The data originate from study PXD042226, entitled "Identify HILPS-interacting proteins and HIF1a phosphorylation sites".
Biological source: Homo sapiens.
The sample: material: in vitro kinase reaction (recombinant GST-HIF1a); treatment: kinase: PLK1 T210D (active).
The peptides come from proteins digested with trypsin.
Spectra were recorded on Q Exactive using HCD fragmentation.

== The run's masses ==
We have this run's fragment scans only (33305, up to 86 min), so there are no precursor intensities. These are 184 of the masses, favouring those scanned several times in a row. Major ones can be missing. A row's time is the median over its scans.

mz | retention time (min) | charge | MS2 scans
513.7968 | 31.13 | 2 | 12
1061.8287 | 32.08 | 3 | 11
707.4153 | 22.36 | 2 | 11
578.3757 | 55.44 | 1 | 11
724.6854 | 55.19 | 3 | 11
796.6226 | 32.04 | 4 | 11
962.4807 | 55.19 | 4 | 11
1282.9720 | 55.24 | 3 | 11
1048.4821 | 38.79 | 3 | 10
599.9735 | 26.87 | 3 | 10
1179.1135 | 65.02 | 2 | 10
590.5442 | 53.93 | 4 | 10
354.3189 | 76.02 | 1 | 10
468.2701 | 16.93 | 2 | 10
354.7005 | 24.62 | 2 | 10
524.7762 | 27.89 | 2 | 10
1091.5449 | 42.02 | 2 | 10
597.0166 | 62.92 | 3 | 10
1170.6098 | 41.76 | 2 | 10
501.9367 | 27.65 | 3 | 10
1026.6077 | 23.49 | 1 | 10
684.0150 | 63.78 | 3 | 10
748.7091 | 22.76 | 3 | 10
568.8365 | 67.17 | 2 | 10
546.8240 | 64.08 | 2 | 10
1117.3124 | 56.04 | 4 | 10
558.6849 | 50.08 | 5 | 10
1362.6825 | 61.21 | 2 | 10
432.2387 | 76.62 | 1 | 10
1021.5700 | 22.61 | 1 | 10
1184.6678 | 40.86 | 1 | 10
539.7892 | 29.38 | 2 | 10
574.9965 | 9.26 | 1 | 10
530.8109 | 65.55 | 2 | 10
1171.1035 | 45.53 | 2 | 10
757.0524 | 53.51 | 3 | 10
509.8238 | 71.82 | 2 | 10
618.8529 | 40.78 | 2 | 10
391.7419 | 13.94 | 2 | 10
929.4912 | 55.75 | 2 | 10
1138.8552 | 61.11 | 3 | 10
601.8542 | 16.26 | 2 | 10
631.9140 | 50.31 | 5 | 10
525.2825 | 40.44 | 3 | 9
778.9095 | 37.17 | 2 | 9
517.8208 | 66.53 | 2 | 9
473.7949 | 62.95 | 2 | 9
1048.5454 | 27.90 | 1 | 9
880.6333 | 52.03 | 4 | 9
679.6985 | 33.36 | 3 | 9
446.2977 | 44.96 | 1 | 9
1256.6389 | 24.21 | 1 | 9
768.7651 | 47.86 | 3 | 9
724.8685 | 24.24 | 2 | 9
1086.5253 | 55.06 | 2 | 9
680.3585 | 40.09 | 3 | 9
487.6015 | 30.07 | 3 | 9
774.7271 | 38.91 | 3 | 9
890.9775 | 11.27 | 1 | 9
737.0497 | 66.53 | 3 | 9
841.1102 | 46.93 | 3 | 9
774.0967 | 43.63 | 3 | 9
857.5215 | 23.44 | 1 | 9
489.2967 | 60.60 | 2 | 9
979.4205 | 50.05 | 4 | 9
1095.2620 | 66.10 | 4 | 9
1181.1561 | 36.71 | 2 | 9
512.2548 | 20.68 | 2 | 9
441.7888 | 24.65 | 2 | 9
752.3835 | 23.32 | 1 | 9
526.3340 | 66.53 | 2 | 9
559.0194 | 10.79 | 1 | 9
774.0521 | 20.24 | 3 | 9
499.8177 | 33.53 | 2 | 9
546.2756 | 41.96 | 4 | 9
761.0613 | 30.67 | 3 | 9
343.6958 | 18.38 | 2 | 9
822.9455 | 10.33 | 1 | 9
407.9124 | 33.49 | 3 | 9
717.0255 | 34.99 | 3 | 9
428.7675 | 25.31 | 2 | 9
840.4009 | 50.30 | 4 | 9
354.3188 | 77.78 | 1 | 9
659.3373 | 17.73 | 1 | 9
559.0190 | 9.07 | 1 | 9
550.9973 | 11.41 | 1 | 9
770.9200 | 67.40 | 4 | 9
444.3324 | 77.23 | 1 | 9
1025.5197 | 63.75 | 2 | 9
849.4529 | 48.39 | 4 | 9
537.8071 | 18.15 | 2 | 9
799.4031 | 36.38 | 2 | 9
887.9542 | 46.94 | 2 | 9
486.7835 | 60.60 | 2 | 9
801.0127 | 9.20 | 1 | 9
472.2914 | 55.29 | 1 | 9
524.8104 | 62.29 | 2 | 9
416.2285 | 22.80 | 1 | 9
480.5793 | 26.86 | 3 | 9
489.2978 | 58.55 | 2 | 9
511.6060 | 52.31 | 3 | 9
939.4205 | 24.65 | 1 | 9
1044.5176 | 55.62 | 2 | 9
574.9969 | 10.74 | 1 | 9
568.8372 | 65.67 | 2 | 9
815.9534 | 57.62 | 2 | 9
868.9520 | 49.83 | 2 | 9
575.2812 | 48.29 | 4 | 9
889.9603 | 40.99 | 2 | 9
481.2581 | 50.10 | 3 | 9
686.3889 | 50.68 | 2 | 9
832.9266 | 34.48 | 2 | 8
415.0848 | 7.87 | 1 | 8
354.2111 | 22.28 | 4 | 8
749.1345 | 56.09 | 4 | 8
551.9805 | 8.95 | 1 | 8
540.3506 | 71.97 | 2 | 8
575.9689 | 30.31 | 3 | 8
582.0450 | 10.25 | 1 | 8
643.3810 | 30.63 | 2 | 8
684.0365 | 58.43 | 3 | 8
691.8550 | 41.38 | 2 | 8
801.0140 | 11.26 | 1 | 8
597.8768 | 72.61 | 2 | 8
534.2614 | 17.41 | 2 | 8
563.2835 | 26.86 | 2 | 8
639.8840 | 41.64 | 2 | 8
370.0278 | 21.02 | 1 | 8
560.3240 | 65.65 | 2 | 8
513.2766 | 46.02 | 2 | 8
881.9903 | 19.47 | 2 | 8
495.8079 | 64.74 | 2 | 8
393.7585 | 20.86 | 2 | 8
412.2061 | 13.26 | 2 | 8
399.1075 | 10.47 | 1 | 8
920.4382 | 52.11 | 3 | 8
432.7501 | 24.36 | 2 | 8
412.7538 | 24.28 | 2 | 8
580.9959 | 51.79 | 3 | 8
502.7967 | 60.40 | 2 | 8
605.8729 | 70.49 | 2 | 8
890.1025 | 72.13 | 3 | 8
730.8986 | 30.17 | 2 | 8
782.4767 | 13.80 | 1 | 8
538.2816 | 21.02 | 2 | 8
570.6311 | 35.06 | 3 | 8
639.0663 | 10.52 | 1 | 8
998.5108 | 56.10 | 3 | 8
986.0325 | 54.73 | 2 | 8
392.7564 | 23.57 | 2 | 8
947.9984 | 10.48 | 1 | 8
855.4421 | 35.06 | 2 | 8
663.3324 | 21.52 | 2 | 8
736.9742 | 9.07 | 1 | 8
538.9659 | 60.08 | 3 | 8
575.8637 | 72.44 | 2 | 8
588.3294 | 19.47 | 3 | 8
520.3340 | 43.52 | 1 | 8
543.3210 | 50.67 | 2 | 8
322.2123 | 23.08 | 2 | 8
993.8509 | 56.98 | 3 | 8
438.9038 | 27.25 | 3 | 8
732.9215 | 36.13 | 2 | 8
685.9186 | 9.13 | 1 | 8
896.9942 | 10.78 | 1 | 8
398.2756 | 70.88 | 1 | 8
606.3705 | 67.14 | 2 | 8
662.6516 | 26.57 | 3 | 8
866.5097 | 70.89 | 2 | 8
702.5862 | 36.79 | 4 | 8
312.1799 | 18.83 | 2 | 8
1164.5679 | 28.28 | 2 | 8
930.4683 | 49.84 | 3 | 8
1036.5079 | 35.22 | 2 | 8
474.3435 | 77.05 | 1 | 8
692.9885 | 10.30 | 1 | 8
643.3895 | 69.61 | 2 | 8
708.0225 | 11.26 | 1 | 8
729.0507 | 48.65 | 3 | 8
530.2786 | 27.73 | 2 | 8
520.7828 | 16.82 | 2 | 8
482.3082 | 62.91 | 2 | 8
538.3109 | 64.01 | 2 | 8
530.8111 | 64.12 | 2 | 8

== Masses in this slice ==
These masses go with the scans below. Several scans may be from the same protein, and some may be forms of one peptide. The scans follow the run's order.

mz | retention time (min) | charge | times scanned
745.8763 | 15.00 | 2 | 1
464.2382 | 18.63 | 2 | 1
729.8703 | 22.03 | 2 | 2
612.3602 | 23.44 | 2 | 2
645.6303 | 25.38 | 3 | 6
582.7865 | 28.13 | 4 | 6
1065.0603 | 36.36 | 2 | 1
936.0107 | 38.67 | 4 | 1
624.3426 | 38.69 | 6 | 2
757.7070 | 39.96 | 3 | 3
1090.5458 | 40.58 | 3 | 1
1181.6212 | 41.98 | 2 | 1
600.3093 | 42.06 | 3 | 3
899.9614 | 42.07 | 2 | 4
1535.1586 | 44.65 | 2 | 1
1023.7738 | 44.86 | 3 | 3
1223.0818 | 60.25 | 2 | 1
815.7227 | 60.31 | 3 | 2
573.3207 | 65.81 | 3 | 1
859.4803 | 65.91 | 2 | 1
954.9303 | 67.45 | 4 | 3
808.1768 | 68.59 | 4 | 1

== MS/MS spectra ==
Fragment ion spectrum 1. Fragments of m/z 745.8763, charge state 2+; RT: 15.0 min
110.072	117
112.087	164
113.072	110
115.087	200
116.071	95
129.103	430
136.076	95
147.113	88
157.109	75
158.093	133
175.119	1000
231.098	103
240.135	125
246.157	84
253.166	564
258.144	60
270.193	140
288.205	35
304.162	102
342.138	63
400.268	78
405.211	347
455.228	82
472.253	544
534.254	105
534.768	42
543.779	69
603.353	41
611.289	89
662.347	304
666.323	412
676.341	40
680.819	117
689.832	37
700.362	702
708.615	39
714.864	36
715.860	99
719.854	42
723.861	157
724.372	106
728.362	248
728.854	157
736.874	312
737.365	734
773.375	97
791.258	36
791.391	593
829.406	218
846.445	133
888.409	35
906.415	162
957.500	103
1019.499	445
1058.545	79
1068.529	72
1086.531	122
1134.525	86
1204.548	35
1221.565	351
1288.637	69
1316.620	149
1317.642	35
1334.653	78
Putative peptide: LRSDLDEKETER (99%)
Identified fragments:
175.119: y1
304.162: y2
405.211: y3
534.254: y4
662.347: y5
791.391: y6
906.415: y7
1019.499: y8
1134.525: y9
1221.565: y10
611.289: y10^2
270.193: b2
472.253: b4
700.362: b6
829.406: b7
957.500: b8
1086.531: b9
543.779: b9^2
1316.620: b11
157.109: y1-H2O
158.093: y1-NH3
773.375: y6-H2O
888.409: y7-H2O
1204.548: y10-NH3
680.819: y11-NH3^2
253.166: b2-NH3
455.228: b4-NH3
1068.529: b9-H2O
534.768: b9-H2O^2
1058.545: a9
1288.637: a11
736.874: p-H2O^2
737.365: p-NH3^2
231.098: ET internal
240.135: EK-H2O internal
258.144: EK internal
112.087: R-NH3 immonium

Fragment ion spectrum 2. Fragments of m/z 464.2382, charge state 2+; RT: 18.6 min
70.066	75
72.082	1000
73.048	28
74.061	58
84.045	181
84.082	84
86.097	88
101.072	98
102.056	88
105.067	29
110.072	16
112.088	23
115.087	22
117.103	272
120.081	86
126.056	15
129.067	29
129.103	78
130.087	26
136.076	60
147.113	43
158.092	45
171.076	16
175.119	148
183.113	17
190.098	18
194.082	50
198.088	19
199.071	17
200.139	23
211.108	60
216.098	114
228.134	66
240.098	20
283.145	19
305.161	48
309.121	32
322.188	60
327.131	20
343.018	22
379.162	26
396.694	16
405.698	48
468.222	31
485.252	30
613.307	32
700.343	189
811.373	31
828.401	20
Putative peptide: VQSQYFR (99%)
Identified fragments:
175.119: y1
322.188: y2
485.252: y3
613.307: y4
700.343: y5
828.401: y6
228.134: b2
158.092: y1-NH3
305.161: y2-NH3
468.222: y3-NH3
811.373: y6-NH3
405.698: y6-H2O^2
211.108: b2-NH3
200.139: a2
198.088: QS-H2O internal
216.098: QS internal
379.162: SQY internal
72.082: V immonium
84.045: Q-NH3 immonium
101.072: Q immonium
112.088: R-NH3 immonium
120.081: F immonium
136.076: Y immonium

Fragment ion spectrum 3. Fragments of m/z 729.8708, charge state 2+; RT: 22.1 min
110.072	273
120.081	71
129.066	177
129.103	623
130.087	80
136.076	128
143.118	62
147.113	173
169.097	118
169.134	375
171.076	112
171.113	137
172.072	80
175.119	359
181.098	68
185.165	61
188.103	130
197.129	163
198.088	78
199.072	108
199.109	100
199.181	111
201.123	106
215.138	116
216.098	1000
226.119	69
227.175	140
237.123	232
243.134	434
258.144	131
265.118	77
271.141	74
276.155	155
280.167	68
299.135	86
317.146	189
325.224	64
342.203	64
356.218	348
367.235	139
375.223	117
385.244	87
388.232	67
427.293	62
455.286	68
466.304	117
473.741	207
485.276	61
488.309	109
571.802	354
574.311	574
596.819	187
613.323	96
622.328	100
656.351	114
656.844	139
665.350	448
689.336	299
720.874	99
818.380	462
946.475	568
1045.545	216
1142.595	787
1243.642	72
Putative peptide: TNTPVKEDWNVR (99%)
Identified fragments:
175.119: y1
388.232: y3
574.311: y4
689.336: y5
818.380: y6
946.475: y7
473.741: y7^2
1045.545: y8
1142.595: y9
571.802: y9^2
1243.642: y10
622.328: y10^2
216.098: b2
317.146: b3
613.323: y10-H2O^2
198.088: b2-H2O
199.072: b2-NH3
299.135: b3-H2O
188.103: a2
169.134: PV-CO internal
171.113: TP-CO internal
181.098: TP-H2O internal
197.129: PV internal
199.109: TP internal
258.144: KE internal
325.224: PVK internal

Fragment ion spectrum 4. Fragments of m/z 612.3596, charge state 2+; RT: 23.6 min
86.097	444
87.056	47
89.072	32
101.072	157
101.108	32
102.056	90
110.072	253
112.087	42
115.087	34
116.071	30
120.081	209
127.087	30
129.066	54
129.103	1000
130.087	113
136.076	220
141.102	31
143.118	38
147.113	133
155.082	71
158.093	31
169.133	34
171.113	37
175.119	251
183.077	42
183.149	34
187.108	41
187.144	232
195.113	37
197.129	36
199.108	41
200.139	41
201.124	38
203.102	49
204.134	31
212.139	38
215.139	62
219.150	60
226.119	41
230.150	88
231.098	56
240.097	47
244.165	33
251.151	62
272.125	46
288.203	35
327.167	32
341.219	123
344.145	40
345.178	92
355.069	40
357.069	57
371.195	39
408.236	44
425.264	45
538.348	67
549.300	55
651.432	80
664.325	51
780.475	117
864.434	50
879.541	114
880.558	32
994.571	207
Putative peptide: TKDVEILHLR (99%)
Identified fragments:
175.119: y1
288.203: y2
425.264: y3
538.348: y4
651.432: y5
780.475: y6
879.541: y7
994.571: y8
230.150: b2
345.178: b3
158.093: y1-NH3
408.236: y3-NH3
212.139: b2-H2O
327.167: b3-H2O
344.145: DVE internal
86.097: L/I immonium
101.108: K immonium
102.056: E immonium
110.072: H immonium
112.087: R-NH3 immonium

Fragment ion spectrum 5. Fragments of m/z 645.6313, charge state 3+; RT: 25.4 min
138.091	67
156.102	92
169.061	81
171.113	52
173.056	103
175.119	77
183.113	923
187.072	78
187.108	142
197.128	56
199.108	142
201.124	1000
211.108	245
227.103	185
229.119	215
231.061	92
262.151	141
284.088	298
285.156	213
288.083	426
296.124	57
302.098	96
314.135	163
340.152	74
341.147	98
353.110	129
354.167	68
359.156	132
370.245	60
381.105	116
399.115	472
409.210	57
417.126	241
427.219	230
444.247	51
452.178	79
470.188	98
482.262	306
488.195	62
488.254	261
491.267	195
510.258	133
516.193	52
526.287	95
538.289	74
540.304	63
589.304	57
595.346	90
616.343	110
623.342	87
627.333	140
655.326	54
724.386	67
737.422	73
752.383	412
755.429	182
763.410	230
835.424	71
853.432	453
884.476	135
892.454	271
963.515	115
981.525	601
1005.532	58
Putative peptide: unassigned
Part of the spectrum fits: LGNIEFKPESR (2+, m/z 645.35): b2 171.113, y1 175.119, y2 262.151, b3 285.156, y5 616.343, y6 763.410, y7 892.454, y8 1005.532

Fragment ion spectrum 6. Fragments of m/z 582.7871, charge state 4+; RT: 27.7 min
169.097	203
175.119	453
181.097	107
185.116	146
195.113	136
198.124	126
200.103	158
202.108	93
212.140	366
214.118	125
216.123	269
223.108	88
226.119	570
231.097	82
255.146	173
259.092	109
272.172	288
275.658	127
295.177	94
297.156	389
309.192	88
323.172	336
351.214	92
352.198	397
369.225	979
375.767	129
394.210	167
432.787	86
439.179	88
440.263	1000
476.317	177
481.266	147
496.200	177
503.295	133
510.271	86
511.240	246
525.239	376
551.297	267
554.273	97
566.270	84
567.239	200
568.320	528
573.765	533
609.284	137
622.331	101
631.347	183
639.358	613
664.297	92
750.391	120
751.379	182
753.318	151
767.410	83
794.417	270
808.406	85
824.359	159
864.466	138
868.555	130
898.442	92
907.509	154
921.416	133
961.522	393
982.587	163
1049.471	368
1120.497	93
Putative peptide: AAAPQAWAGPMEE[Carbamidomethyl]PPQAQAPPR (15%); else AAAPQAWAGPME[Carbamidomethyl]EPPQAQAPPR (15%); else another sequence or form (70%)
Identified fragments, assuming the first:
175.119: y1
272.172: y2
369.225: y3
185.116: y3^2
440.263: y4
568.320: y5
639.358: y6
767.410: y7
864.466: y8
961.522: y9
481.266: y9^2
214.118: b3
510.271: b6
255.146: y2-NH3
351.214: y3-H2O
352.198: y3-NH3
551.297: y5-NH3
622.331: y6-NH3
750.391: y7-NH3
169.097: AP internal
195.113: PP internal
198.124: PQ-CO internal
200.103: QA internal
226.119: PQ internal
297.156: APQ internal
323.172: PPQ internal
394.210: PPQA internal
554.273: PQAWA internal

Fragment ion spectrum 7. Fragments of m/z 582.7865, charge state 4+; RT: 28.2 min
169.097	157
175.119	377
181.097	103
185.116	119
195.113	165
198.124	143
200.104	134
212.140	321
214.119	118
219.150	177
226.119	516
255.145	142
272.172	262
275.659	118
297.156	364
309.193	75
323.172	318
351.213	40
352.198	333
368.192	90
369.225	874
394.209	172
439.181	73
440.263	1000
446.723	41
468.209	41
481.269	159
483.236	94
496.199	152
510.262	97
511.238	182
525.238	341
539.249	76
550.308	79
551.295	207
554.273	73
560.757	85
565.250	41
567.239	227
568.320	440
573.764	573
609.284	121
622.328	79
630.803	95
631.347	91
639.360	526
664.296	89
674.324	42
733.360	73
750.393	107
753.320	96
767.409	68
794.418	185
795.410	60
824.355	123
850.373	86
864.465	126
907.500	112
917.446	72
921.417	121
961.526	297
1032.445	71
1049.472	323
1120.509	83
Putative peptide: [Carbamidomethyl]-AAAPQAWAGPMEEPPQAQAPPR (40%); else AAAPQAWAGPMEE[Carbamidomethyl]PPQAQAPPR (15%); else AAAPQAWAGPME[Carbamidomethyl]EPPQAQAPPR (15%); else another sequence or form (30%)
Identified fragments, assuming the first:
175.119: y1
272.172: y2
369.225: y3
185.116: y3^2
440.263: y4
568.320: y5
639.360: y6
767.409: y7
864.465: y8
961.526: y9
481.269: y9^2
200.104: b2
368.192: b4
255.145: y2-NH3
351.213: y3-H2O
352.198: y3-NH3
551.295: y5-NH3
622.328: y6-NH3
750.393: y7-NH3
169.097: AP internal
195.113: PP internal
198.124: PQ-CO internal
226.119: PQ internal
297.156: APQ internal
323.172: PPQ internal
394.209: PPQA internal
483.236: PQAW internal
554.273: PQAWA internal

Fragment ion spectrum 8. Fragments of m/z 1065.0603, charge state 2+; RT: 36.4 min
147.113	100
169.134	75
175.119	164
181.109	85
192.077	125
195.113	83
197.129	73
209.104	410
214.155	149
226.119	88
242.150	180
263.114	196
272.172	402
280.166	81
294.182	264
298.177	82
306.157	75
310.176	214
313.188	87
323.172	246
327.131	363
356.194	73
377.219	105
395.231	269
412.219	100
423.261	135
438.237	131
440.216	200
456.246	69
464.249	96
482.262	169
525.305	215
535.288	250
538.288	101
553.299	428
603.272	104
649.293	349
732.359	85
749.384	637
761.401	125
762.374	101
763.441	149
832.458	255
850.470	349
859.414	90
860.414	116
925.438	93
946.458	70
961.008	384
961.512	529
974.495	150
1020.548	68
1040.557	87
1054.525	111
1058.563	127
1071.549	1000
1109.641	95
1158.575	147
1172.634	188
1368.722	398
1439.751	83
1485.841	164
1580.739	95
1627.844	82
Putative peptide: AHPPVTSAPLSPPQPNDLYK (99%)
Identified fragments:
147.113: y1
310.176: y2
423.261: y3
538.288: y4
749.384: y6
974.495: y8
1071.549: y9
1158.575: y10
1368.722: y12
1439.751: y13
1627.844: y15
961.008: y18^2
209.104: b2
306.157: b3
761.401: b8
1058.563: b11
732.359: y6-NH3
860.414: y7-NH3
1054.525: y9-NH3
1040.557: b11-H2O
181.109: a2
280.166: PVT-H2O internal
294.182: PPV internal
298.177: PVT internal
323.172: PPQ internal
327.131: PND internal
395.231: PPVT internal
440.216: PNDL internal
456.246: PVTSA internal
482.262: PPVTS internal
553.299: PPVTSA internal
649.293: PPQPND internal
961.512: y18^2 isotope

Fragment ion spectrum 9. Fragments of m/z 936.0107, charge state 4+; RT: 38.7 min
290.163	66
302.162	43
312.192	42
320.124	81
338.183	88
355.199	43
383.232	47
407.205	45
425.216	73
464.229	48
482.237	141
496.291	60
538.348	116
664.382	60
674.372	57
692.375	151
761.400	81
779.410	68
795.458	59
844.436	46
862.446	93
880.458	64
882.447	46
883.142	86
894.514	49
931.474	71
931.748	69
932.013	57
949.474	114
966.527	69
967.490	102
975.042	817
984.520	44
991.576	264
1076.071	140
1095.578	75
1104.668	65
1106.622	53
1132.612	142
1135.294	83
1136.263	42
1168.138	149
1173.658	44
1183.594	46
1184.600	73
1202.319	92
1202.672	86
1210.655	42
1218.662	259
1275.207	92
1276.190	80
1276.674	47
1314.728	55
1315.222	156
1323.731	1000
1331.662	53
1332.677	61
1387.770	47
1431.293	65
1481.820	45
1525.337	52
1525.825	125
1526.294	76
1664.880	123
Putative peptide: HSISGPISTSKPLTALSDKRPNYGEIPVQEHLLR (99%)
Identified fragments:
538.348: y4
795.458: y6
894.514: y7
991.576: y8
496.291: y8^2
1104.668: y9
1664.880: y14
975.042: y16^2
1076.071: y18^2
1132.612: y19^2
1168.138: y20^2
1218.662: y21^2
1275.207: y22^2
1323.731: y23^2
1387.770: y24^2
1431.293: y25^2
1481.820: y26^2
1525.337: y27^2
1135.294: y31^3
338.183: b3
425.216: b4
482.237: b5
692.375: b7
779.410: b8
880.458: b9
967.490: b10
1095.578: b11
966.527: y16-NH3^2
1314.728: y23-H2O^2
1315.222: y23-NH3^2
407.205: b4-H2O
464.229: b5-H2O
674.372: b7-H2O
761.400: b8-H2O
862.446: b9-H2O
949.474: b10-H2O
664.382: a7
931.748: p-NH3^4
312.192: PLT internal
355.199: ISGP internal
383.232: PLTA internal

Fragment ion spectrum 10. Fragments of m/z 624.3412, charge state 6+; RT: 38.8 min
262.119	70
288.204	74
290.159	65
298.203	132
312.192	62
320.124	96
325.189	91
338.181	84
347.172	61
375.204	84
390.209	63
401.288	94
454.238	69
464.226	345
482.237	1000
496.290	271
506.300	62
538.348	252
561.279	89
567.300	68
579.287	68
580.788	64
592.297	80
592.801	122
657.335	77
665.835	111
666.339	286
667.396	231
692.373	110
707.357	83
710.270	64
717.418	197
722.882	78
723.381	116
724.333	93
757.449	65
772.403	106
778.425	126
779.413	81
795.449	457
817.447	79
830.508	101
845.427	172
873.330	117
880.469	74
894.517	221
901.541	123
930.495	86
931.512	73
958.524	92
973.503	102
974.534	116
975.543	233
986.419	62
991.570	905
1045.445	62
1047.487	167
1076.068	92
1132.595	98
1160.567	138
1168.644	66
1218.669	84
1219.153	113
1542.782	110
Same neutral mass as scan 9, in a different charge state and at about the same time. The peaks in common include that scan's b8, y4, y6, y7, y8, y8^2, y18^2 and y21^2.
Putative peptide: HSISGPISTSKPLTALSDKRPNYGEIPVQEHLLR (90%)
Identified fragments:
288.204: y2
401.288: y3
538.348: y4
667.396: y5
795.449: y6
894.517: y7
991.570: y8
496.290: y8^2
1076.068: y18^2
1218.669: y21^2
338.181: b3
482.237: b5
579.287: b6
692.373: b7
779.413: b8
390.209: b8^2
325.189: y5-H2O^2
778.425: y6-NH3
974.534: y8-NH3
464.226: b5-H2O
561.279: b6-H2O
312.192: PLT internal

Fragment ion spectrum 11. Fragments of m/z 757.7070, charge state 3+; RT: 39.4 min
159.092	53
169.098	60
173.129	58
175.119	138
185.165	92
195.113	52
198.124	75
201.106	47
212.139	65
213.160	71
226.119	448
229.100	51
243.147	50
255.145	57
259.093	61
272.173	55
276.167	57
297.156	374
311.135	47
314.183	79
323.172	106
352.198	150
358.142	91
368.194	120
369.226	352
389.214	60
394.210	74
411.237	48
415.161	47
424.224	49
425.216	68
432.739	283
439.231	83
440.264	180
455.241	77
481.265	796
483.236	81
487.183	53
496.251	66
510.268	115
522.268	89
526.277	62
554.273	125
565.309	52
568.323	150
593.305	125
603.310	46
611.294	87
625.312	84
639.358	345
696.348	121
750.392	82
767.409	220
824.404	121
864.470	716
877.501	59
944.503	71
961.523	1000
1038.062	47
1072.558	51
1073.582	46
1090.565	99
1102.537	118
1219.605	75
Putative peptide: AAAPQAWAGPMEEPPQAQAPPR (99%)
Identified fragments:
175.119: y1
272.173: y2
369.226: y3
440.264: y4
568.323: y5
639.358: y6
864.470: y8
432.739: y8^2
961.523: y9
481.265: y9^2
1090.565: y10
1219.605: y11
439.231: b5
510.268: b6
696.348: b7
824.404: b9
255.145: y2-NH3
352.198: y3-NH3
750.392: y7-NH3
424.224: y8-NH3^2
944.503: y9-NH3
1072.558: y10-H2O
411.237: a5
169.098: AP internal
195.113: PP internal
198.124: PQ-CO internal
201.106: PM-CO internal
226.119: PQ internal
229.100: PM internal
259.093: EE internal
297.156: APQ internal
323.172: PPQ internal
358.142: PME internal
368.194: AAPQ internal
394.210: PPQA internal
425.216: PQAQ internal
483.236: PQAW internal
487.183: PMEE internal
496.251: PQAQA internal
522.268: PPQAQ internal
554.273: PQAWA internal
593.305: PPQAQA internal
611.294: PQAWAG internal
159.092: W immonium

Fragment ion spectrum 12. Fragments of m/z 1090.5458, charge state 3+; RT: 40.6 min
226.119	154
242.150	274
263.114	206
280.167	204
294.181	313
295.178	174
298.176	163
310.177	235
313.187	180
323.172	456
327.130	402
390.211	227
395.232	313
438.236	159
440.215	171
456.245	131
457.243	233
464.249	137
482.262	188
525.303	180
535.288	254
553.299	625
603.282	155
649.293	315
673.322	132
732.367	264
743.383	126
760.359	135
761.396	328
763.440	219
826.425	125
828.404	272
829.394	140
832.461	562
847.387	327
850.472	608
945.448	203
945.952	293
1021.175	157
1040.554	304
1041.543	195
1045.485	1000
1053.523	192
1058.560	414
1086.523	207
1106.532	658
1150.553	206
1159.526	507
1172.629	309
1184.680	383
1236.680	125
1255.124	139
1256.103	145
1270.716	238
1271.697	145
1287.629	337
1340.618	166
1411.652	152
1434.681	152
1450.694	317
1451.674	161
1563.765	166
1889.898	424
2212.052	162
Relative to scan 8, this peptide measures about 1140.51 Da heavier. The peaks in common include that scan's b8, b11 and y2. Moved by the same mass: scan 8's y1 to 1287.629 (y11 here), y3 to 1563.765 (y13 here), y6 to 1889.898 (y16 here), y9 to 2212.052 (y19 here).
Putative peptide: AHPPVTSAPLSPPQPNDLYKNPTSSSEFYK (90%)
Identified fragments:
310.177: y2
457.243: y3
673.322: y5
760.359: y6
847.387: y7
1045.485: y9
1159.526: y10
1287.629: y11
1450.694: y12
1563.765: y13
1889.898: y16
945.448: y16^2
2212.052: y19
1106.532: y19^2
1255.124: y22^2
1021.175: y28^3
761.396: b8
1058.560: b11
440.215: y3-NH3
743.383: b8-H2O
1040.554: b11-H2O
280.167: PVT-H2O internal
294.181: PPV internal
298.176: PVT internal
323.172: PPQ internal
327.130: PND internal
395.232: PPVT internal
456.245: PVTSA internal
482.262: PPVTS internal
553.299: PPVTSA internal
603.282: PNDLY internal
649.293: PPQPND internal
945.952: y16^2 isotope

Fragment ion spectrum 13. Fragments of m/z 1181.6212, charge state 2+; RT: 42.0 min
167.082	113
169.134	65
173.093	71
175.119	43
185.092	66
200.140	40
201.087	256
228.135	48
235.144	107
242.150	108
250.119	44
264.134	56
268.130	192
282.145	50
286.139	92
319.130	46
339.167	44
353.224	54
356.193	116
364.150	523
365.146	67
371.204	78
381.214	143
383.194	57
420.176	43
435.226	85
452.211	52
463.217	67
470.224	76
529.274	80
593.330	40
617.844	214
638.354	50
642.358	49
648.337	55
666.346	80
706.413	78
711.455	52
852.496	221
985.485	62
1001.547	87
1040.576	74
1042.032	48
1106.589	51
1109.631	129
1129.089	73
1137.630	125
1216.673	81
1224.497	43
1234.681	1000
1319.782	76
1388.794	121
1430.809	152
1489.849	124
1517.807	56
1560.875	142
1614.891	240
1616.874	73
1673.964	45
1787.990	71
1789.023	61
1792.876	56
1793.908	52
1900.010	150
Putative peptide: AEYVPSTPSPVPPSTPLLSAHSK (99%)
Identified fragments:
371.204: y3
529.274: y5
642.358: y6
852.496: y8
1040.576: y10
1137.630: y11
1234.681: y12
617.844: y12^2
1430.809: y14
1614.891: y16
1900.010: y19
201.087: b2
364.150: b3
463.217: b4
1216.673: y12-H2O
173.093: a2
435.226: a4
167.082: PS-H2O internal
185.092: PS internal
264.134: PSP-H2O internal
268.130: PST-H2O internal
282.145: PSP internal
286.139: PST internal
381.214: PSPV internal
383.194: PSTP internal
470.224: PSTPS internal
593.330: PPSTPL internal

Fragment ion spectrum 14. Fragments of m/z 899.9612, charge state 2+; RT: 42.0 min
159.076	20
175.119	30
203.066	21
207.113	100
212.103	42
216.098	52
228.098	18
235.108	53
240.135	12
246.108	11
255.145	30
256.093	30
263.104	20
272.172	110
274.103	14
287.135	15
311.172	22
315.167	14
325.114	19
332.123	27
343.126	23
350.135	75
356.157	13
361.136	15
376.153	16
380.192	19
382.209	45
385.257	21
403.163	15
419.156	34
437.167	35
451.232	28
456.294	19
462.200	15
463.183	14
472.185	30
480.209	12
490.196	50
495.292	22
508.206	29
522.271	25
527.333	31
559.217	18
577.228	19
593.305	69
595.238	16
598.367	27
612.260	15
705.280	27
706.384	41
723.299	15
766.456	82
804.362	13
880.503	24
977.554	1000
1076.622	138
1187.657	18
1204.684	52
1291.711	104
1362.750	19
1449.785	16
Putative peptide: SFDSASQVPNPAAAAIPR (99%)
Identified fragments:
175.119: y1
272.172: y2
385.257: y3
456.294: y4
527.333: y5
598.367: y6
766.456: y8
880.503: y9
977.554: y10
1076.622: y11
1204.684: y12
1291.711: y13
1362.750: y14
1449.785: y15
235.108: b2
350.135: b3
437.167: b4
508.206: b5
595.238: b6
723.299: b7
255.145: y2-NH3
1187.657: y12-NH3
332.123: b3-H2O
419.156: b4-H2O
490.196: b5-H2O
577.228: b6-H2O
705.280: b7-H2O
207.113: a2
480.209: a5
159.076: SA internal
203.066: DS internal
212.103: PN internal
216.098: SQ internal
228.098: SAS-H2O internal
240.135: PAA internal
246.108: SAS internal
256.093: DSA-H2O internal
263.104: FD internal
274.103: DSA internal
287.135: ASQ internal
311.172: VPN internal
315.167: SQV internal
361.136: DSAS internal
380.192: PNPA internal
382.209: PAAAA internal
451.232: PNPAA internal
495.292: PAAAAI internal
522.271: PNPAAA internal

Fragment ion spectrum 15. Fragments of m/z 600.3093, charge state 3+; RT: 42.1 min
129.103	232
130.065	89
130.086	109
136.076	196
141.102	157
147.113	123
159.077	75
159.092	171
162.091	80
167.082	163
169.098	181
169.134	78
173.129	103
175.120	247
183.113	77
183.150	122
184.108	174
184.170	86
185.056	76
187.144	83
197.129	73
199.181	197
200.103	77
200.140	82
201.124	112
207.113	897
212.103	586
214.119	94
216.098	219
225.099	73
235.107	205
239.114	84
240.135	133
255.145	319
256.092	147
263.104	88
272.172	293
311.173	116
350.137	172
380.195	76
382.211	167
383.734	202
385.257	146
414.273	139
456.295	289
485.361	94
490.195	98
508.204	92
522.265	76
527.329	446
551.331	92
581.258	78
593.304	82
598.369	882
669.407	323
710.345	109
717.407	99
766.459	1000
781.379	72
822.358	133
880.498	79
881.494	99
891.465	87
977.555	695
The same neutral mass as scan 14, at another charge and at about the same time. Recurring here: that scan's y2, y3, y4, y5, y6, y8, y9 and y10.
Putative peptide: SFDSASQVPNPAAAAIPR (99%)
Identified fragments:
175.120: y1
272.172: y2
385.257: y3
456.295: y4
527.329: y5
598.369: y6
669.407: y7
766.459: y8
383.734: y8^2
880.498: y9
977.555: y10
235.107: b2
350.137: b3
508.204: b5
822.358: b8
255.145: y2-NH3
490.195: b5-H2O
207.113: a2
141.102: PA-CO internal
159.077: SA internal
169.098: PA internal
169.134: VP-CO internal
184.108: PN-CO internal
197.129: VP internal
212.103: PN internal
214.119: AAA internal
216.098: SQ internal
240.135: PAA internal
263.104: FD internal
311.173: VPN internal
380.195: PNPA internal
382.211: PAAAA internal
522.265: PNPAAA internal

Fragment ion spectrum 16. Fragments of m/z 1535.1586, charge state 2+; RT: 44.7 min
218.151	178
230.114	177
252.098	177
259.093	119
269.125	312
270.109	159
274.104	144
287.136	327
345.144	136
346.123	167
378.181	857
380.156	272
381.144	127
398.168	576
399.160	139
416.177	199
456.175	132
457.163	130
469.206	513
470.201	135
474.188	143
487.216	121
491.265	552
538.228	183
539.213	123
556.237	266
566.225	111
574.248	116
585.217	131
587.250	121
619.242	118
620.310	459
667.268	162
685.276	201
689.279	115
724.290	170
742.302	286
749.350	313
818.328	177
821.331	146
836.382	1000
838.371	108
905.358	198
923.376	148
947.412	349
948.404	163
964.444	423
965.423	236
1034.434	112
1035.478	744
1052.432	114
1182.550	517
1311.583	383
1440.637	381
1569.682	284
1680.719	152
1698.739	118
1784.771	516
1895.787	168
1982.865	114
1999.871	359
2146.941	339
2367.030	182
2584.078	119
Putative peptide: EGTQASEGYFSQSQEEEFAQSEELC[Carbamidomethyl]AK (99%)
Identified fragments:
218.151: y2
378.181: y3
491.265: y4
620.310: y5
749.350: y6
836.382: y7
964.444: y8
1035.478: y9
1182.550: y10
1311.583: y11
1440.637: y12
1569.682: y13
1784.771: y15
1999.871: y17
2146.941: y18
2367.030: y20
416.177: b4
487.216: b5
574.248: b6
923.376: b9
947.412: y8-NH3
1680.719: y14-NH3
1895.787: y16-NH3
948.404: y16-NH3^2
270.109: b3-H2O
398.168: b4-H2O
469.206: b5-H2O
556.237: b6-H2O
685.276: b7-H2O
742.302: b8-H2O
905.358: b9-H2O
1052.432: b10-H2O
230.114: TQ internal
259.093: EE internal
269.125: GTQ-H2O internal
274.104: SEG internal
287.136: GTQ internal
345.144: SQE internal
346.123: SEE internal
474.188: SQEE internal

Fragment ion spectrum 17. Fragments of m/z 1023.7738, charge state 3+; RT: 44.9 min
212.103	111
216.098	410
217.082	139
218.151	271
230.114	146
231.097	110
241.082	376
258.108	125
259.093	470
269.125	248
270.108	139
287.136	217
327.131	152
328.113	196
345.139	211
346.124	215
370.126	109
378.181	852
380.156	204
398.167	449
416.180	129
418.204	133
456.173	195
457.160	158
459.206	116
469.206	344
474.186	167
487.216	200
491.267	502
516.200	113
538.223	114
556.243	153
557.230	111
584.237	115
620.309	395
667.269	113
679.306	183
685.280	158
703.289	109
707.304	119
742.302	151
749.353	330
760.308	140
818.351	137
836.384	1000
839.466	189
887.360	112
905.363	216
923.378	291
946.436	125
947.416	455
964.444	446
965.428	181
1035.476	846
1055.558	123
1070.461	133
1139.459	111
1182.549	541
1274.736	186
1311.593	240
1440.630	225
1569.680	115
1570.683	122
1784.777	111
Same neutral mass as scan 16, in a different charge state and at about the same time. Shared peaks include that scan's y7, y8, y9, y10, y11, y12, y13 and y15.
Putative peptide: EGTQASEGYFSQSQEEEFAQSEELC[Carbamidomethyl]AK (99%)
Identified fragments:
218.151: y2
378.181: y3
491.267: y4
620.309: y5
749.353: y6
836.384: y7
964.444: y8
1035.476: y9
1182.549: y10
1311.593: y11
1440.630: y12
1569.680: y13
1784.777: y15
416.180: b4
487.216: b5
703.289: b7
760.308: b8
923.378: b9
946.436: y8-H2O
947.416: y8-NH3
270.108: b3-H2O
398.167: b4-H2O
469.206: b5-H2O
556.243: b6-H2O
685.280: b7-H2O
742.302: b8-H2O
905.363: b9-H2O
1139.459: b11-H2O
212.103: TQ-H2O internal
216.098: SQ internal
217.082: SE internal
230.114: TQ internal
231.097: EE-CO internal
241.082: EE-H2O internal
258.108: QE internal
259.093: EE internal
269.125: GTQ-H2O internal
287.136: GTQ internal
327.131: SQE-H2O internal
328.113: SEE-H2O internal
345.139: SQE internal
346.124: SEE internal
474.186: SQEE internal
1570.683: y13 isotope

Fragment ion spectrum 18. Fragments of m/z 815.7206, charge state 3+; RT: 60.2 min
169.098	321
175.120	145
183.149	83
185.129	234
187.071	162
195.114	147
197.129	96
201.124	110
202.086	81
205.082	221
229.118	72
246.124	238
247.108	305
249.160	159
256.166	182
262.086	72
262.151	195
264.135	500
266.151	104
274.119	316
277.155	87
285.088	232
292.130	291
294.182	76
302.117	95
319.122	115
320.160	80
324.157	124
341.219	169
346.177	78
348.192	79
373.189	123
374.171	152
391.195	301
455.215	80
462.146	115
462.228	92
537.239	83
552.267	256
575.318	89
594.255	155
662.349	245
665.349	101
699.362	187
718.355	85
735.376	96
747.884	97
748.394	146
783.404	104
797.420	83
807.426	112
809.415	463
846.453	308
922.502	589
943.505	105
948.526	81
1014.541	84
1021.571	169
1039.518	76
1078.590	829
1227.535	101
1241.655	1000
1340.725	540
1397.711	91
Putative peptide: APPPVFYNKPPEIDITC[Carbamidomethyl]WDAD (85%); else another sequence or form (15%)
Identified fragments:
205.082: y2
169.098: b2
266.151: b3
1014.541: b9
783.404: b14^2
187.071: y2-H2O

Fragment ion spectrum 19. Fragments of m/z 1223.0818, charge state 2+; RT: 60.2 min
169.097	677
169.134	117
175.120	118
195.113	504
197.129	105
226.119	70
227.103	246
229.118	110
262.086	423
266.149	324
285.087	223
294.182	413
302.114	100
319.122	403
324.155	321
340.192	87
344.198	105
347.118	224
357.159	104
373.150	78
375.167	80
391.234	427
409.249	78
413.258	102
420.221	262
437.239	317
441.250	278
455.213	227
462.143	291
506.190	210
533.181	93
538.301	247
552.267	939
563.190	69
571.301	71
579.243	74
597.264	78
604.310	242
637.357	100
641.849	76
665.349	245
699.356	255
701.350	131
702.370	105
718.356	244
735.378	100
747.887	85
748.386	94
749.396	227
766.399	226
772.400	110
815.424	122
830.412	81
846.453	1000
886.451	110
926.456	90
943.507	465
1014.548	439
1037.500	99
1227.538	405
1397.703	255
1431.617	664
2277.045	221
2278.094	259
The same neutral mass as scan 18, at another charge and at about the same time. Recurring here: scan 18's b2, b3 and b9.
Putative peptide: APPPVFYNKPPEIDITC[Carbamidomethyl]WDAD (65%); else another sequence or form (35%)
Identified fragments:
506.190: y4
1431.617: y12
2277.045: y19
169.097: b2
266.149: b3
772.400: b7
886.451: b8
1014.548: b9

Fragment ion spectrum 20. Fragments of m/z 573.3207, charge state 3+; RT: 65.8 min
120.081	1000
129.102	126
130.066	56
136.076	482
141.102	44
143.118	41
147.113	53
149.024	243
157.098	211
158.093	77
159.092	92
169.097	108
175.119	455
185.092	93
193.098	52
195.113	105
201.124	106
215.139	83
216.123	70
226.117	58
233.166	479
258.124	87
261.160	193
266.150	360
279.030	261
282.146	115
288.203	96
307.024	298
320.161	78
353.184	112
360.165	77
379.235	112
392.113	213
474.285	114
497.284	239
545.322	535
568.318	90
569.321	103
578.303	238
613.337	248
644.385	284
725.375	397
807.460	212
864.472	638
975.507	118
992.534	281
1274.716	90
Putative peptide: FLSPPALQGYVAWLR (99%)
Identified fragments:
175.119: y1
288.203: y2
474.285: y3
545.322: y4
644.385: y5
807.460: y6
864.472: y7
992.534: y8
261.160: b2
613.337: b6
158.093: y1-NH3
975.507: y8-NH3
233.166: a2
141.102: PA-CO internal
157.098: SP-CO internal
169.097: PA internal
185.092: SP internal
195.113: PP internal
201.124: LS internal
258.124: AW internal
266.150: PPA internal
282.146: SPP internal
320.161: GYV internal
353.184: SPPA internal
379.235: PPAL internal
120.081: F immonium
136.076: Y immonium
159.092: W immonium

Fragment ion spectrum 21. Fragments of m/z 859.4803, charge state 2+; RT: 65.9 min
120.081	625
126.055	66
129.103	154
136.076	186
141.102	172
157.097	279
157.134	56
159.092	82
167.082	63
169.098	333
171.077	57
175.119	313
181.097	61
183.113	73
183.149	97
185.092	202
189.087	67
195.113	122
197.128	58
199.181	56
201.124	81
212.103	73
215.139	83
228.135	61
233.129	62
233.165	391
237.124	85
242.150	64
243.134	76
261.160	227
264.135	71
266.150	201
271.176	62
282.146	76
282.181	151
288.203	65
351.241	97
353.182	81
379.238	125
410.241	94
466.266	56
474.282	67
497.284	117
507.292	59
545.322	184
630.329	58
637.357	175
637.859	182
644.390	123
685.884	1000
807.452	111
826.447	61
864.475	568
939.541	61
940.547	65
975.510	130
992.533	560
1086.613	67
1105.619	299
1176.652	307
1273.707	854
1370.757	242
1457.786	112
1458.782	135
Same neutral mass as scan 20, in a different charge state and at about the same time. Shared peaks include that scan's y1, y2, y3, y4, y5, y6, y7 and y8.
Putative peptide: FLSPPALQGYVAWLR (99%)
Identified fragments:
175.119: y1
288.203: y2
474.282: y3
545.322: y4
644.390: y5
807.452: y6
864.475: y7
992.533: y8
1105.619: y9
1176.652: y10
1273.707: y11
637.357: y11^2
1370.757: y12
685.884: y12^2
1457.786: y13
261.160: b2
271.176: y2-NH3
975.510: y8-NH3
233.165: a2
141.102: PA-CO internal
157.097: SP-CO internal
167.082: SP-H2O internal
169.098: PA internal
183.113: LS-H2O internal
185.092: SP internal
195.113: PP internal
201.124: LS internal
242.150: LQ internal
264.135: SPP-H2O internal
266.150: PPA internal
282.146: SPP internal
282.181: PAL internal
353.182: SPPA internal
379.238: PPAL internal
410.241: PALQ internal
507.292: PPALQ internal
630.329: PALQGY internal
120.081: F immonium
136.076: Y immonium
159.092: W immonium
637.859: y11^2 isotope
1458.782: y13 isotope

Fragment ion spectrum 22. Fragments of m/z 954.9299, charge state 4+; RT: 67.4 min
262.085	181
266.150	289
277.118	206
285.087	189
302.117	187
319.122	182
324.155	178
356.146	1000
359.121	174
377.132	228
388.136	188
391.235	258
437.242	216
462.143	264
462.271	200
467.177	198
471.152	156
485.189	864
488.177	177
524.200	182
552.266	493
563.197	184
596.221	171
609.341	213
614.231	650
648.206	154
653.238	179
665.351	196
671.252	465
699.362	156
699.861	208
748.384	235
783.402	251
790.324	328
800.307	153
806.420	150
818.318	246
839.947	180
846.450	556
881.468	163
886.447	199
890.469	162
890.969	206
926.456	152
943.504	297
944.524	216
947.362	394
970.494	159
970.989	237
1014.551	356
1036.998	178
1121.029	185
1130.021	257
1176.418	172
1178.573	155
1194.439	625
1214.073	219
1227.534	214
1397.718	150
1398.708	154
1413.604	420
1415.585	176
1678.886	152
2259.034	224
Relative to scan 18, the neutral mass is about 1371.55 Da heavier. Recurring here: scan 18's b3, b9 and b14^2.
Putative peptide: APPPVFYNKPPEIDITC[Carbamidomethyl]WDADPVPEEEEGFEGGD (90%)
Identified fragments:
377.132: y4
524.200: y5
1194.439: y11
266.150: b3
462.271: b5
609.341: b6
886.447: b8
1014.551: b9
783.402: b14^2
1678.886: b15
839.947: b15^2
890.469: b16^2
970.494: b17^2
1121.029: b19^2
1214.073: b21^2
359.121: y4-H2O
881.468: b16-H2O^2
324.155: PPE internal
356.146: PEE internal
388.136: EEE internal
391.235: PPPV internal
437.242: PPEI internal
462.143: C[Carbamidomethyl]WD internal
485.189: PEEE internal
488.177: WDAD internal
552.266: PPEID internal
563.197: TC[Carbamidomethyl]WD internal
614.231: PEEEE internal
665.351: PPEIDI internal
671.252: PEEEEG internal
890.969: b16^2 isotope
970.989: b17^2 isotope

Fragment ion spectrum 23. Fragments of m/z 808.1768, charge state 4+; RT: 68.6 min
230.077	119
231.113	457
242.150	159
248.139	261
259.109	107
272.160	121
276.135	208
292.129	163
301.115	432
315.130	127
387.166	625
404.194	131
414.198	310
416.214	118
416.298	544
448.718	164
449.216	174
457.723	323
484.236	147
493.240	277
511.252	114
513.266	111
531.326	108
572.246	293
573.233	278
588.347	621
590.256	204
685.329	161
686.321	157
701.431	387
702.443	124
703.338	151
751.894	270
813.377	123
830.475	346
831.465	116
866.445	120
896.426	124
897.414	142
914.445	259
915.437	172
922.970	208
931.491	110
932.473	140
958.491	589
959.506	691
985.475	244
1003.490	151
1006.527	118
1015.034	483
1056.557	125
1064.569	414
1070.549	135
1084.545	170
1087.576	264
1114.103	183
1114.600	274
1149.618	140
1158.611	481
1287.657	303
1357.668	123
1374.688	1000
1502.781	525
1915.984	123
Putative peptide: QFQADLQTAVVIANDIKSEAQEEIGDLKR (99%)
Identified fragments:
416.298: y3
531.326: y4
588.347: y5
701.431: y6
830.475: y7
1087.576: y9
1158.611: y10
1287.657: y11
1374.688: y12
1502.781: y13
751.894: y13^2
922.970: y16^2
1915.984: y17
958.491: y17^2
1015.034: y18^2
1064.569: y19^2
1114.103: y20^2
1149.618: y21^2
276.135: b2
404.194: b3
590.256: b5
703.338: b6
1003.490: b9
1070.549: y9-NH3
1357.668: y12-NH3
1006.527: y18-NH3^2
259.109: b2-NH3
387.166: b3-NH3
572.246: b5-H2O
573.233: b5-NH3
685.329: b6-H2O
686.321: b6-NH3
914.445: b8-H2O
985.475: b9-H2O
1084.545: b10-H2O
248.139: a2
230.077: ND internal
242.150: LQ internal
272.160: TAV internal
301.115: AND internal
315.130: QAD internal
414.198: IAND internal
416.214: KSEA internal
1114.600: y20^2 isotope

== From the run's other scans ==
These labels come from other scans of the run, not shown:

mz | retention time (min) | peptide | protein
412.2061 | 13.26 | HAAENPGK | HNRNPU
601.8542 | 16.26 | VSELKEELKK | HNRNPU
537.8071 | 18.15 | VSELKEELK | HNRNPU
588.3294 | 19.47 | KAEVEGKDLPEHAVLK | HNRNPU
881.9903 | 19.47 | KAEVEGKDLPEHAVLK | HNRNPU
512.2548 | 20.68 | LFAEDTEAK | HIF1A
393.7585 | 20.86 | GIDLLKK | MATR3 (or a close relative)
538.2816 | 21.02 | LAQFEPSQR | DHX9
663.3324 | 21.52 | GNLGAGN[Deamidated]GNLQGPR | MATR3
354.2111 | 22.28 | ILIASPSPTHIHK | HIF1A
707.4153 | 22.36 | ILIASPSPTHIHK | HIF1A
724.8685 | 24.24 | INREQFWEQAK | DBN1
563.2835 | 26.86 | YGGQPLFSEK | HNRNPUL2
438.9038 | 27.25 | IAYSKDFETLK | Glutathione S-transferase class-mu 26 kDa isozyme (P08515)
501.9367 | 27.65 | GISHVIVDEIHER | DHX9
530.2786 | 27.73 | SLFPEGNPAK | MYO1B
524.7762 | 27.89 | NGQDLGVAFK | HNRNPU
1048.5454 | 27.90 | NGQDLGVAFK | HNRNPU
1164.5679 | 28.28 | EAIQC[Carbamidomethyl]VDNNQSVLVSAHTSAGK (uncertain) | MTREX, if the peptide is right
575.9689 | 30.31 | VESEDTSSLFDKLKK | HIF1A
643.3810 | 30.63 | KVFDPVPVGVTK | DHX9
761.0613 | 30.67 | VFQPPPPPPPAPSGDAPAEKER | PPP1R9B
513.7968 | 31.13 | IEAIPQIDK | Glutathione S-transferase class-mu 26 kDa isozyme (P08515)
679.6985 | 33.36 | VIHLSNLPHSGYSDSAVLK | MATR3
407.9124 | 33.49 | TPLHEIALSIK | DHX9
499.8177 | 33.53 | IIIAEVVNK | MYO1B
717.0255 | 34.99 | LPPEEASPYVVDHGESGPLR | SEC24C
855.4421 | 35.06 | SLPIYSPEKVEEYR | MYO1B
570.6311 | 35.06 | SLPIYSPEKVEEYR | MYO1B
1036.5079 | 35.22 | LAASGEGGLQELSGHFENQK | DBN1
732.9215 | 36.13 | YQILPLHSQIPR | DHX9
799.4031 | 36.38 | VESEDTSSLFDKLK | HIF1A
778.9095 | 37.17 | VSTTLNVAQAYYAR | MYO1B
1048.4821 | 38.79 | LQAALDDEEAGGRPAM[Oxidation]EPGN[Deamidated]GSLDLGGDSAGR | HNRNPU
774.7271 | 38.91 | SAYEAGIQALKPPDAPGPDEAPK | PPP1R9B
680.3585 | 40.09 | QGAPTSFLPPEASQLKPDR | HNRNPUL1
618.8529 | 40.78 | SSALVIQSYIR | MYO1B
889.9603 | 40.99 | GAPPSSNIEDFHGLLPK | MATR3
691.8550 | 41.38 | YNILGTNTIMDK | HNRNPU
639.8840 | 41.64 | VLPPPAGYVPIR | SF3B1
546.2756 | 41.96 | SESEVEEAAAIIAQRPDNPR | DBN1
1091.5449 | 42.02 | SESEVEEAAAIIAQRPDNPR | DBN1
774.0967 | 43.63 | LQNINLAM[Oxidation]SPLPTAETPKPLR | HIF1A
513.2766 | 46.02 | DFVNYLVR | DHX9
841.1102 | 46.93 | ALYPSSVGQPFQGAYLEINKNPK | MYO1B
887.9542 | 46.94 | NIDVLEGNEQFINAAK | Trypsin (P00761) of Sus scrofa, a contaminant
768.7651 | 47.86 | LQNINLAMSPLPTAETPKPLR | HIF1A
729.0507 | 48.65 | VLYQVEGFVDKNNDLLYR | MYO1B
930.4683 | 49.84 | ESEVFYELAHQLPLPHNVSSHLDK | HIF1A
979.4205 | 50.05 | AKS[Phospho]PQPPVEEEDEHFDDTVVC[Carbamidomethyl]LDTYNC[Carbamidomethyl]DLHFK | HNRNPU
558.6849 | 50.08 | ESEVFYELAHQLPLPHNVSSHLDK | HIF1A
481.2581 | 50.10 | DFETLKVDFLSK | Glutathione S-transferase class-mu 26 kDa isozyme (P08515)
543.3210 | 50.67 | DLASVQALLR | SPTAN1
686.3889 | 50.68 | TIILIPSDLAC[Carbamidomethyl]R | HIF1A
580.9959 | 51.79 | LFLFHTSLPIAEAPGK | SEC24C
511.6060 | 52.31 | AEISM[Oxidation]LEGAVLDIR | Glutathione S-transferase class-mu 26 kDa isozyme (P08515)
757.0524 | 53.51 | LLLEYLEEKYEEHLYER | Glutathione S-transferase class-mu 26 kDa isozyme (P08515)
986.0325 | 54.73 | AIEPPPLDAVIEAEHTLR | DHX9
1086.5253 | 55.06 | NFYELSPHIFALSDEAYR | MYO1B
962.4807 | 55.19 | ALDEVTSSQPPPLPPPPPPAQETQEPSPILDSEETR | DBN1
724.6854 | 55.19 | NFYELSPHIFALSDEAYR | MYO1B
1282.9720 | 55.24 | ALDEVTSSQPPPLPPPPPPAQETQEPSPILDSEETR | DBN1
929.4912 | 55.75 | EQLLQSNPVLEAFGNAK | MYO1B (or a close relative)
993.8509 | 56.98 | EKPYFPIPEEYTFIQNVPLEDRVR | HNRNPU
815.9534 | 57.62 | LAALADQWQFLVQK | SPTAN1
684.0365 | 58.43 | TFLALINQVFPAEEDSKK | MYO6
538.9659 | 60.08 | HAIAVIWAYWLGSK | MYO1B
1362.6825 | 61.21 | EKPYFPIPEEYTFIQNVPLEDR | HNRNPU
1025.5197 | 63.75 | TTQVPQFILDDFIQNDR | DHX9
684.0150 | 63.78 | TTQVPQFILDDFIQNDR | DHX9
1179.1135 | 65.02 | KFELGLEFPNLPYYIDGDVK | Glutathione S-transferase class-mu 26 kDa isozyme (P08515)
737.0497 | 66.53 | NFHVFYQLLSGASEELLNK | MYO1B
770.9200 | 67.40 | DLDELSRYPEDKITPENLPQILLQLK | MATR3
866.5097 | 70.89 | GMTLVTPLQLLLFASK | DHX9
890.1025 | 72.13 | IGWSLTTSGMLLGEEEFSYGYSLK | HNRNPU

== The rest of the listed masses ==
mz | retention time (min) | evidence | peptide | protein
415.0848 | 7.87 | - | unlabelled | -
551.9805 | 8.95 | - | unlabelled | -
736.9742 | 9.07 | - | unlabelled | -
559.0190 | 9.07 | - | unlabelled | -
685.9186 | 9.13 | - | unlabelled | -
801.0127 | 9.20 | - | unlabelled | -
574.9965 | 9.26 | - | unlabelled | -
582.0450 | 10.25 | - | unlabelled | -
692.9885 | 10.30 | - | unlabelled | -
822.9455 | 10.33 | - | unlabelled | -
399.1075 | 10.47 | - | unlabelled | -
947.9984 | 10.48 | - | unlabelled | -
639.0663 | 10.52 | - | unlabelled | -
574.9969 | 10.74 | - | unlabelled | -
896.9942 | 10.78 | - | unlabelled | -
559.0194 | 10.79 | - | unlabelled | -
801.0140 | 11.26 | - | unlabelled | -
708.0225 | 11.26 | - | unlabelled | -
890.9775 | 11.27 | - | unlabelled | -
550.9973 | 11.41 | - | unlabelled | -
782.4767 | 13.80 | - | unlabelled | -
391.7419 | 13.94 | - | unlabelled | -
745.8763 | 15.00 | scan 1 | LRSDLDEKETER | SPECC1L
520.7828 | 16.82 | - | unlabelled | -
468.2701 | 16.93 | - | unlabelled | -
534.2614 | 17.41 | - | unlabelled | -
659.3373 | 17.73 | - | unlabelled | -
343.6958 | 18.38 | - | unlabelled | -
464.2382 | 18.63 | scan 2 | VQSQYFR | AMOT
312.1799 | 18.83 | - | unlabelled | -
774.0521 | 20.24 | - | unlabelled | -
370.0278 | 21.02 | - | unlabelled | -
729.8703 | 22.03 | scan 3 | TNTPVKEDWNVR | GTF2I
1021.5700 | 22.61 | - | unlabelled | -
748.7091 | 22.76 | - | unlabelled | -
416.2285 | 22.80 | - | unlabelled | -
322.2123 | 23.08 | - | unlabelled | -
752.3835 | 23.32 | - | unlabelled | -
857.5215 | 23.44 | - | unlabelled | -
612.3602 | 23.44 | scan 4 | TKDVEILHLR | SPECC1L
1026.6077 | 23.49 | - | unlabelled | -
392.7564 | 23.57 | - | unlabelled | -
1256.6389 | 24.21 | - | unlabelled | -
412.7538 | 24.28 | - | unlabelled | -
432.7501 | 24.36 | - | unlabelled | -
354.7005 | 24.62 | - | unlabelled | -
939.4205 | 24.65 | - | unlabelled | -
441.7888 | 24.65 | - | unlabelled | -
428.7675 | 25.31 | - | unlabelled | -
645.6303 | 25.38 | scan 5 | unlabelled | -
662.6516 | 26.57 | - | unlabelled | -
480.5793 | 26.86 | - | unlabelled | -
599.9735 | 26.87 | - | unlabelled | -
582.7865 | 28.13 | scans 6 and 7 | [Carbamidomethyl]-AAAPQAWAGPMEEPPQAQAPPR (only a guess) | DBN1, if the peptide is right
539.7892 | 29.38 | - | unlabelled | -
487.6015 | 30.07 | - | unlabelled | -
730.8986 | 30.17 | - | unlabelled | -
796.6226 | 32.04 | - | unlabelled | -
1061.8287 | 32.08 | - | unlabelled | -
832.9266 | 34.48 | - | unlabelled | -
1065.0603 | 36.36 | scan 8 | AHPPVTSAPLSPPQPNDLYK | AMOT
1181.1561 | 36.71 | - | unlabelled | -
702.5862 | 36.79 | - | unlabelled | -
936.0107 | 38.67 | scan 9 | HSISGPISTSKPLTALSDKRPNYGEIPVQEHLLR | SPECC1L
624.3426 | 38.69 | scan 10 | HSISGPISTSKPLTALSDKRPNYGEIPVQEHLLR | SPECC1L
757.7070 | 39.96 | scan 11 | AAAPQAWAGPMEEPPQAQAPPR | DBN1
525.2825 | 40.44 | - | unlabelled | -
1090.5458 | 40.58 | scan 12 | AHPPVTSAPLSPPQPNDLYKNPTSSSEFYK | AMOT
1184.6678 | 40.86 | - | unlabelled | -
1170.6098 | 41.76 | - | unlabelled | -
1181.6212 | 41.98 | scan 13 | AEYVPSTPSPVPPSTPLLSAHSK | AMOT
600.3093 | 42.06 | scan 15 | SFDSASQVPNPAAAAIPR | SPECC1L
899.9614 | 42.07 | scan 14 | SFDSASQVPNPAAAAIPR | SPECC1L
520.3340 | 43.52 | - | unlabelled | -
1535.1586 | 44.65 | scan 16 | EGTQASEGYFSQSQEEEFAQSEELC[Carbamidomethyl]AK | DBN1
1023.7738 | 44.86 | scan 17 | EGTQASEGYFSQSQEEEFAQSEELC[Carbamidomethyl]AK | DBN1
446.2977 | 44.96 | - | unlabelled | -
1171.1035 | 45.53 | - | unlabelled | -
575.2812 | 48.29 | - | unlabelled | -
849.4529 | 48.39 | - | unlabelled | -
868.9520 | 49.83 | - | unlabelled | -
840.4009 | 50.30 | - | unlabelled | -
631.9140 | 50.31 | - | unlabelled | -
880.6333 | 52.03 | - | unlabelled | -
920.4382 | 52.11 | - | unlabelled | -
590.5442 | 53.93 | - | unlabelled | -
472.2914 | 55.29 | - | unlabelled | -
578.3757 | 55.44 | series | probably a PEG-type polymer or detergent, in a series with steps of C2H4O | -
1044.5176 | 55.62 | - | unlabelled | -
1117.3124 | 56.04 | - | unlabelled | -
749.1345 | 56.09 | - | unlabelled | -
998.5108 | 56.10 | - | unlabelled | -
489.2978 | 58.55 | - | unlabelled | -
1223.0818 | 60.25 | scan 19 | APPPVFYNKPPEIDITC[Carbamidomethyl]WDAD (uncertain) | DBN1, if the peptide is right
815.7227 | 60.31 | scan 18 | APPPVFYNKPPEIDITC[Carbamidomethyl]WDAD | DBN1
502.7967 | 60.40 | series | probably a PEG-type polymer or detergent, in a series with steps of C2H4O | -
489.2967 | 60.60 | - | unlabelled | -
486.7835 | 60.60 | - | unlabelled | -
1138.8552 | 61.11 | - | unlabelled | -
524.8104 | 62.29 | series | probably a PEG-type polymer or detergent, in a series with steps of C2H4O | -
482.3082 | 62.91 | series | probably a PEG-type polymer or detergent, in a series with steps of C2H4O | -
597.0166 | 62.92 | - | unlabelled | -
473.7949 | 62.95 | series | probably a PEG-type polymer or detergent, in a series with steps of C2H4O | -
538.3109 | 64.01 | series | probably a PEG-type polymer or detergent, in a series with steps of C2H4O | -
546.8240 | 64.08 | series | probably a PEG-type polymer or detergent, in a series with steps of C2H4O | -
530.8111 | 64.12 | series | probably a PEG-type polymer or detergent, in a series with steps of C2H4O | -
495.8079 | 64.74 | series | probably a PEG-type polymer or detergent, in a series with steps of C2H4O | -
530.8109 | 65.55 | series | probably a PEG-type polymer or detergent, in a series with steps of C2H4O | -
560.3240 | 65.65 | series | probably a PEG-type polymer or detergent, in a series with steps of C2H4O | -
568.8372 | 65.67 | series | probably a PEG-type polymer or detergent, in a series with steps of C2H4O | -
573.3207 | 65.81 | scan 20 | FLSPPALQGYVAWLR | MYBBP1A
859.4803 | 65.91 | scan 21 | FLSPPALQGYVAWLR | MYBBP1A
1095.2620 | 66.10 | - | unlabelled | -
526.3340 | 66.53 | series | probably a PEG-type polymer or detergent, in a series with steps of C2H4O | -
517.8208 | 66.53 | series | probably a PEG-type polymer or detergent, in a series with steps of C2H4O | -
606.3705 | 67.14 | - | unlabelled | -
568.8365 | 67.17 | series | probably a PEG-type polymer or detergent, in a series with steps of C2H4O | -
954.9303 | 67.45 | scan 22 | APPPVFYNKPPEIDITC[Carbamidomethyl]WDADPVPEEEEGFEGGD | DBN1
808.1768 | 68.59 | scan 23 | QFQADLQTAVVIANDIKSEAQEEIGDLKR | SPECC1L
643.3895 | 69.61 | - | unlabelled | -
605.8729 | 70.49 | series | probably a PEG-type polymer or detergent, in a series with steps of C2H4O | -
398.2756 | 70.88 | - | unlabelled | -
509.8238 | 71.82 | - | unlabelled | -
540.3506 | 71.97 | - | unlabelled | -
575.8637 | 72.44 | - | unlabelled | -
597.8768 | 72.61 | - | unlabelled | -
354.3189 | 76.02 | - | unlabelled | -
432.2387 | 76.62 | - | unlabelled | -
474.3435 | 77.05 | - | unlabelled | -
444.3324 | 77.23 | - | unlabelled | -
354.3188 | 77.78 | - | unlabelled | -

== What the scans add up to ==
- Scans 1, 4, 9, 10, 14, 15 and 23: 5 peptides of Cytospin-A (SPECC1L, Q69YQ0). These scans cover residues 194-203, 672-683, 748-776, 847-864 and 886-919 of its 1117 residues.
- Scans 2, 8, 12 and 13: 4 peptides of Angiomotin (AMOT, Q4VCS5). These scans cover residues 114-120, 190-219 and 834-856 of its 1084 residues.
- Scans 11, 16, 17, 18 and 22: 4 peptides of Drebrin (DBN1, Q16643). These scans cover residues 391-412 and 589-649 of its 649 residues. Scans 6, 7 and 19 may belong here too.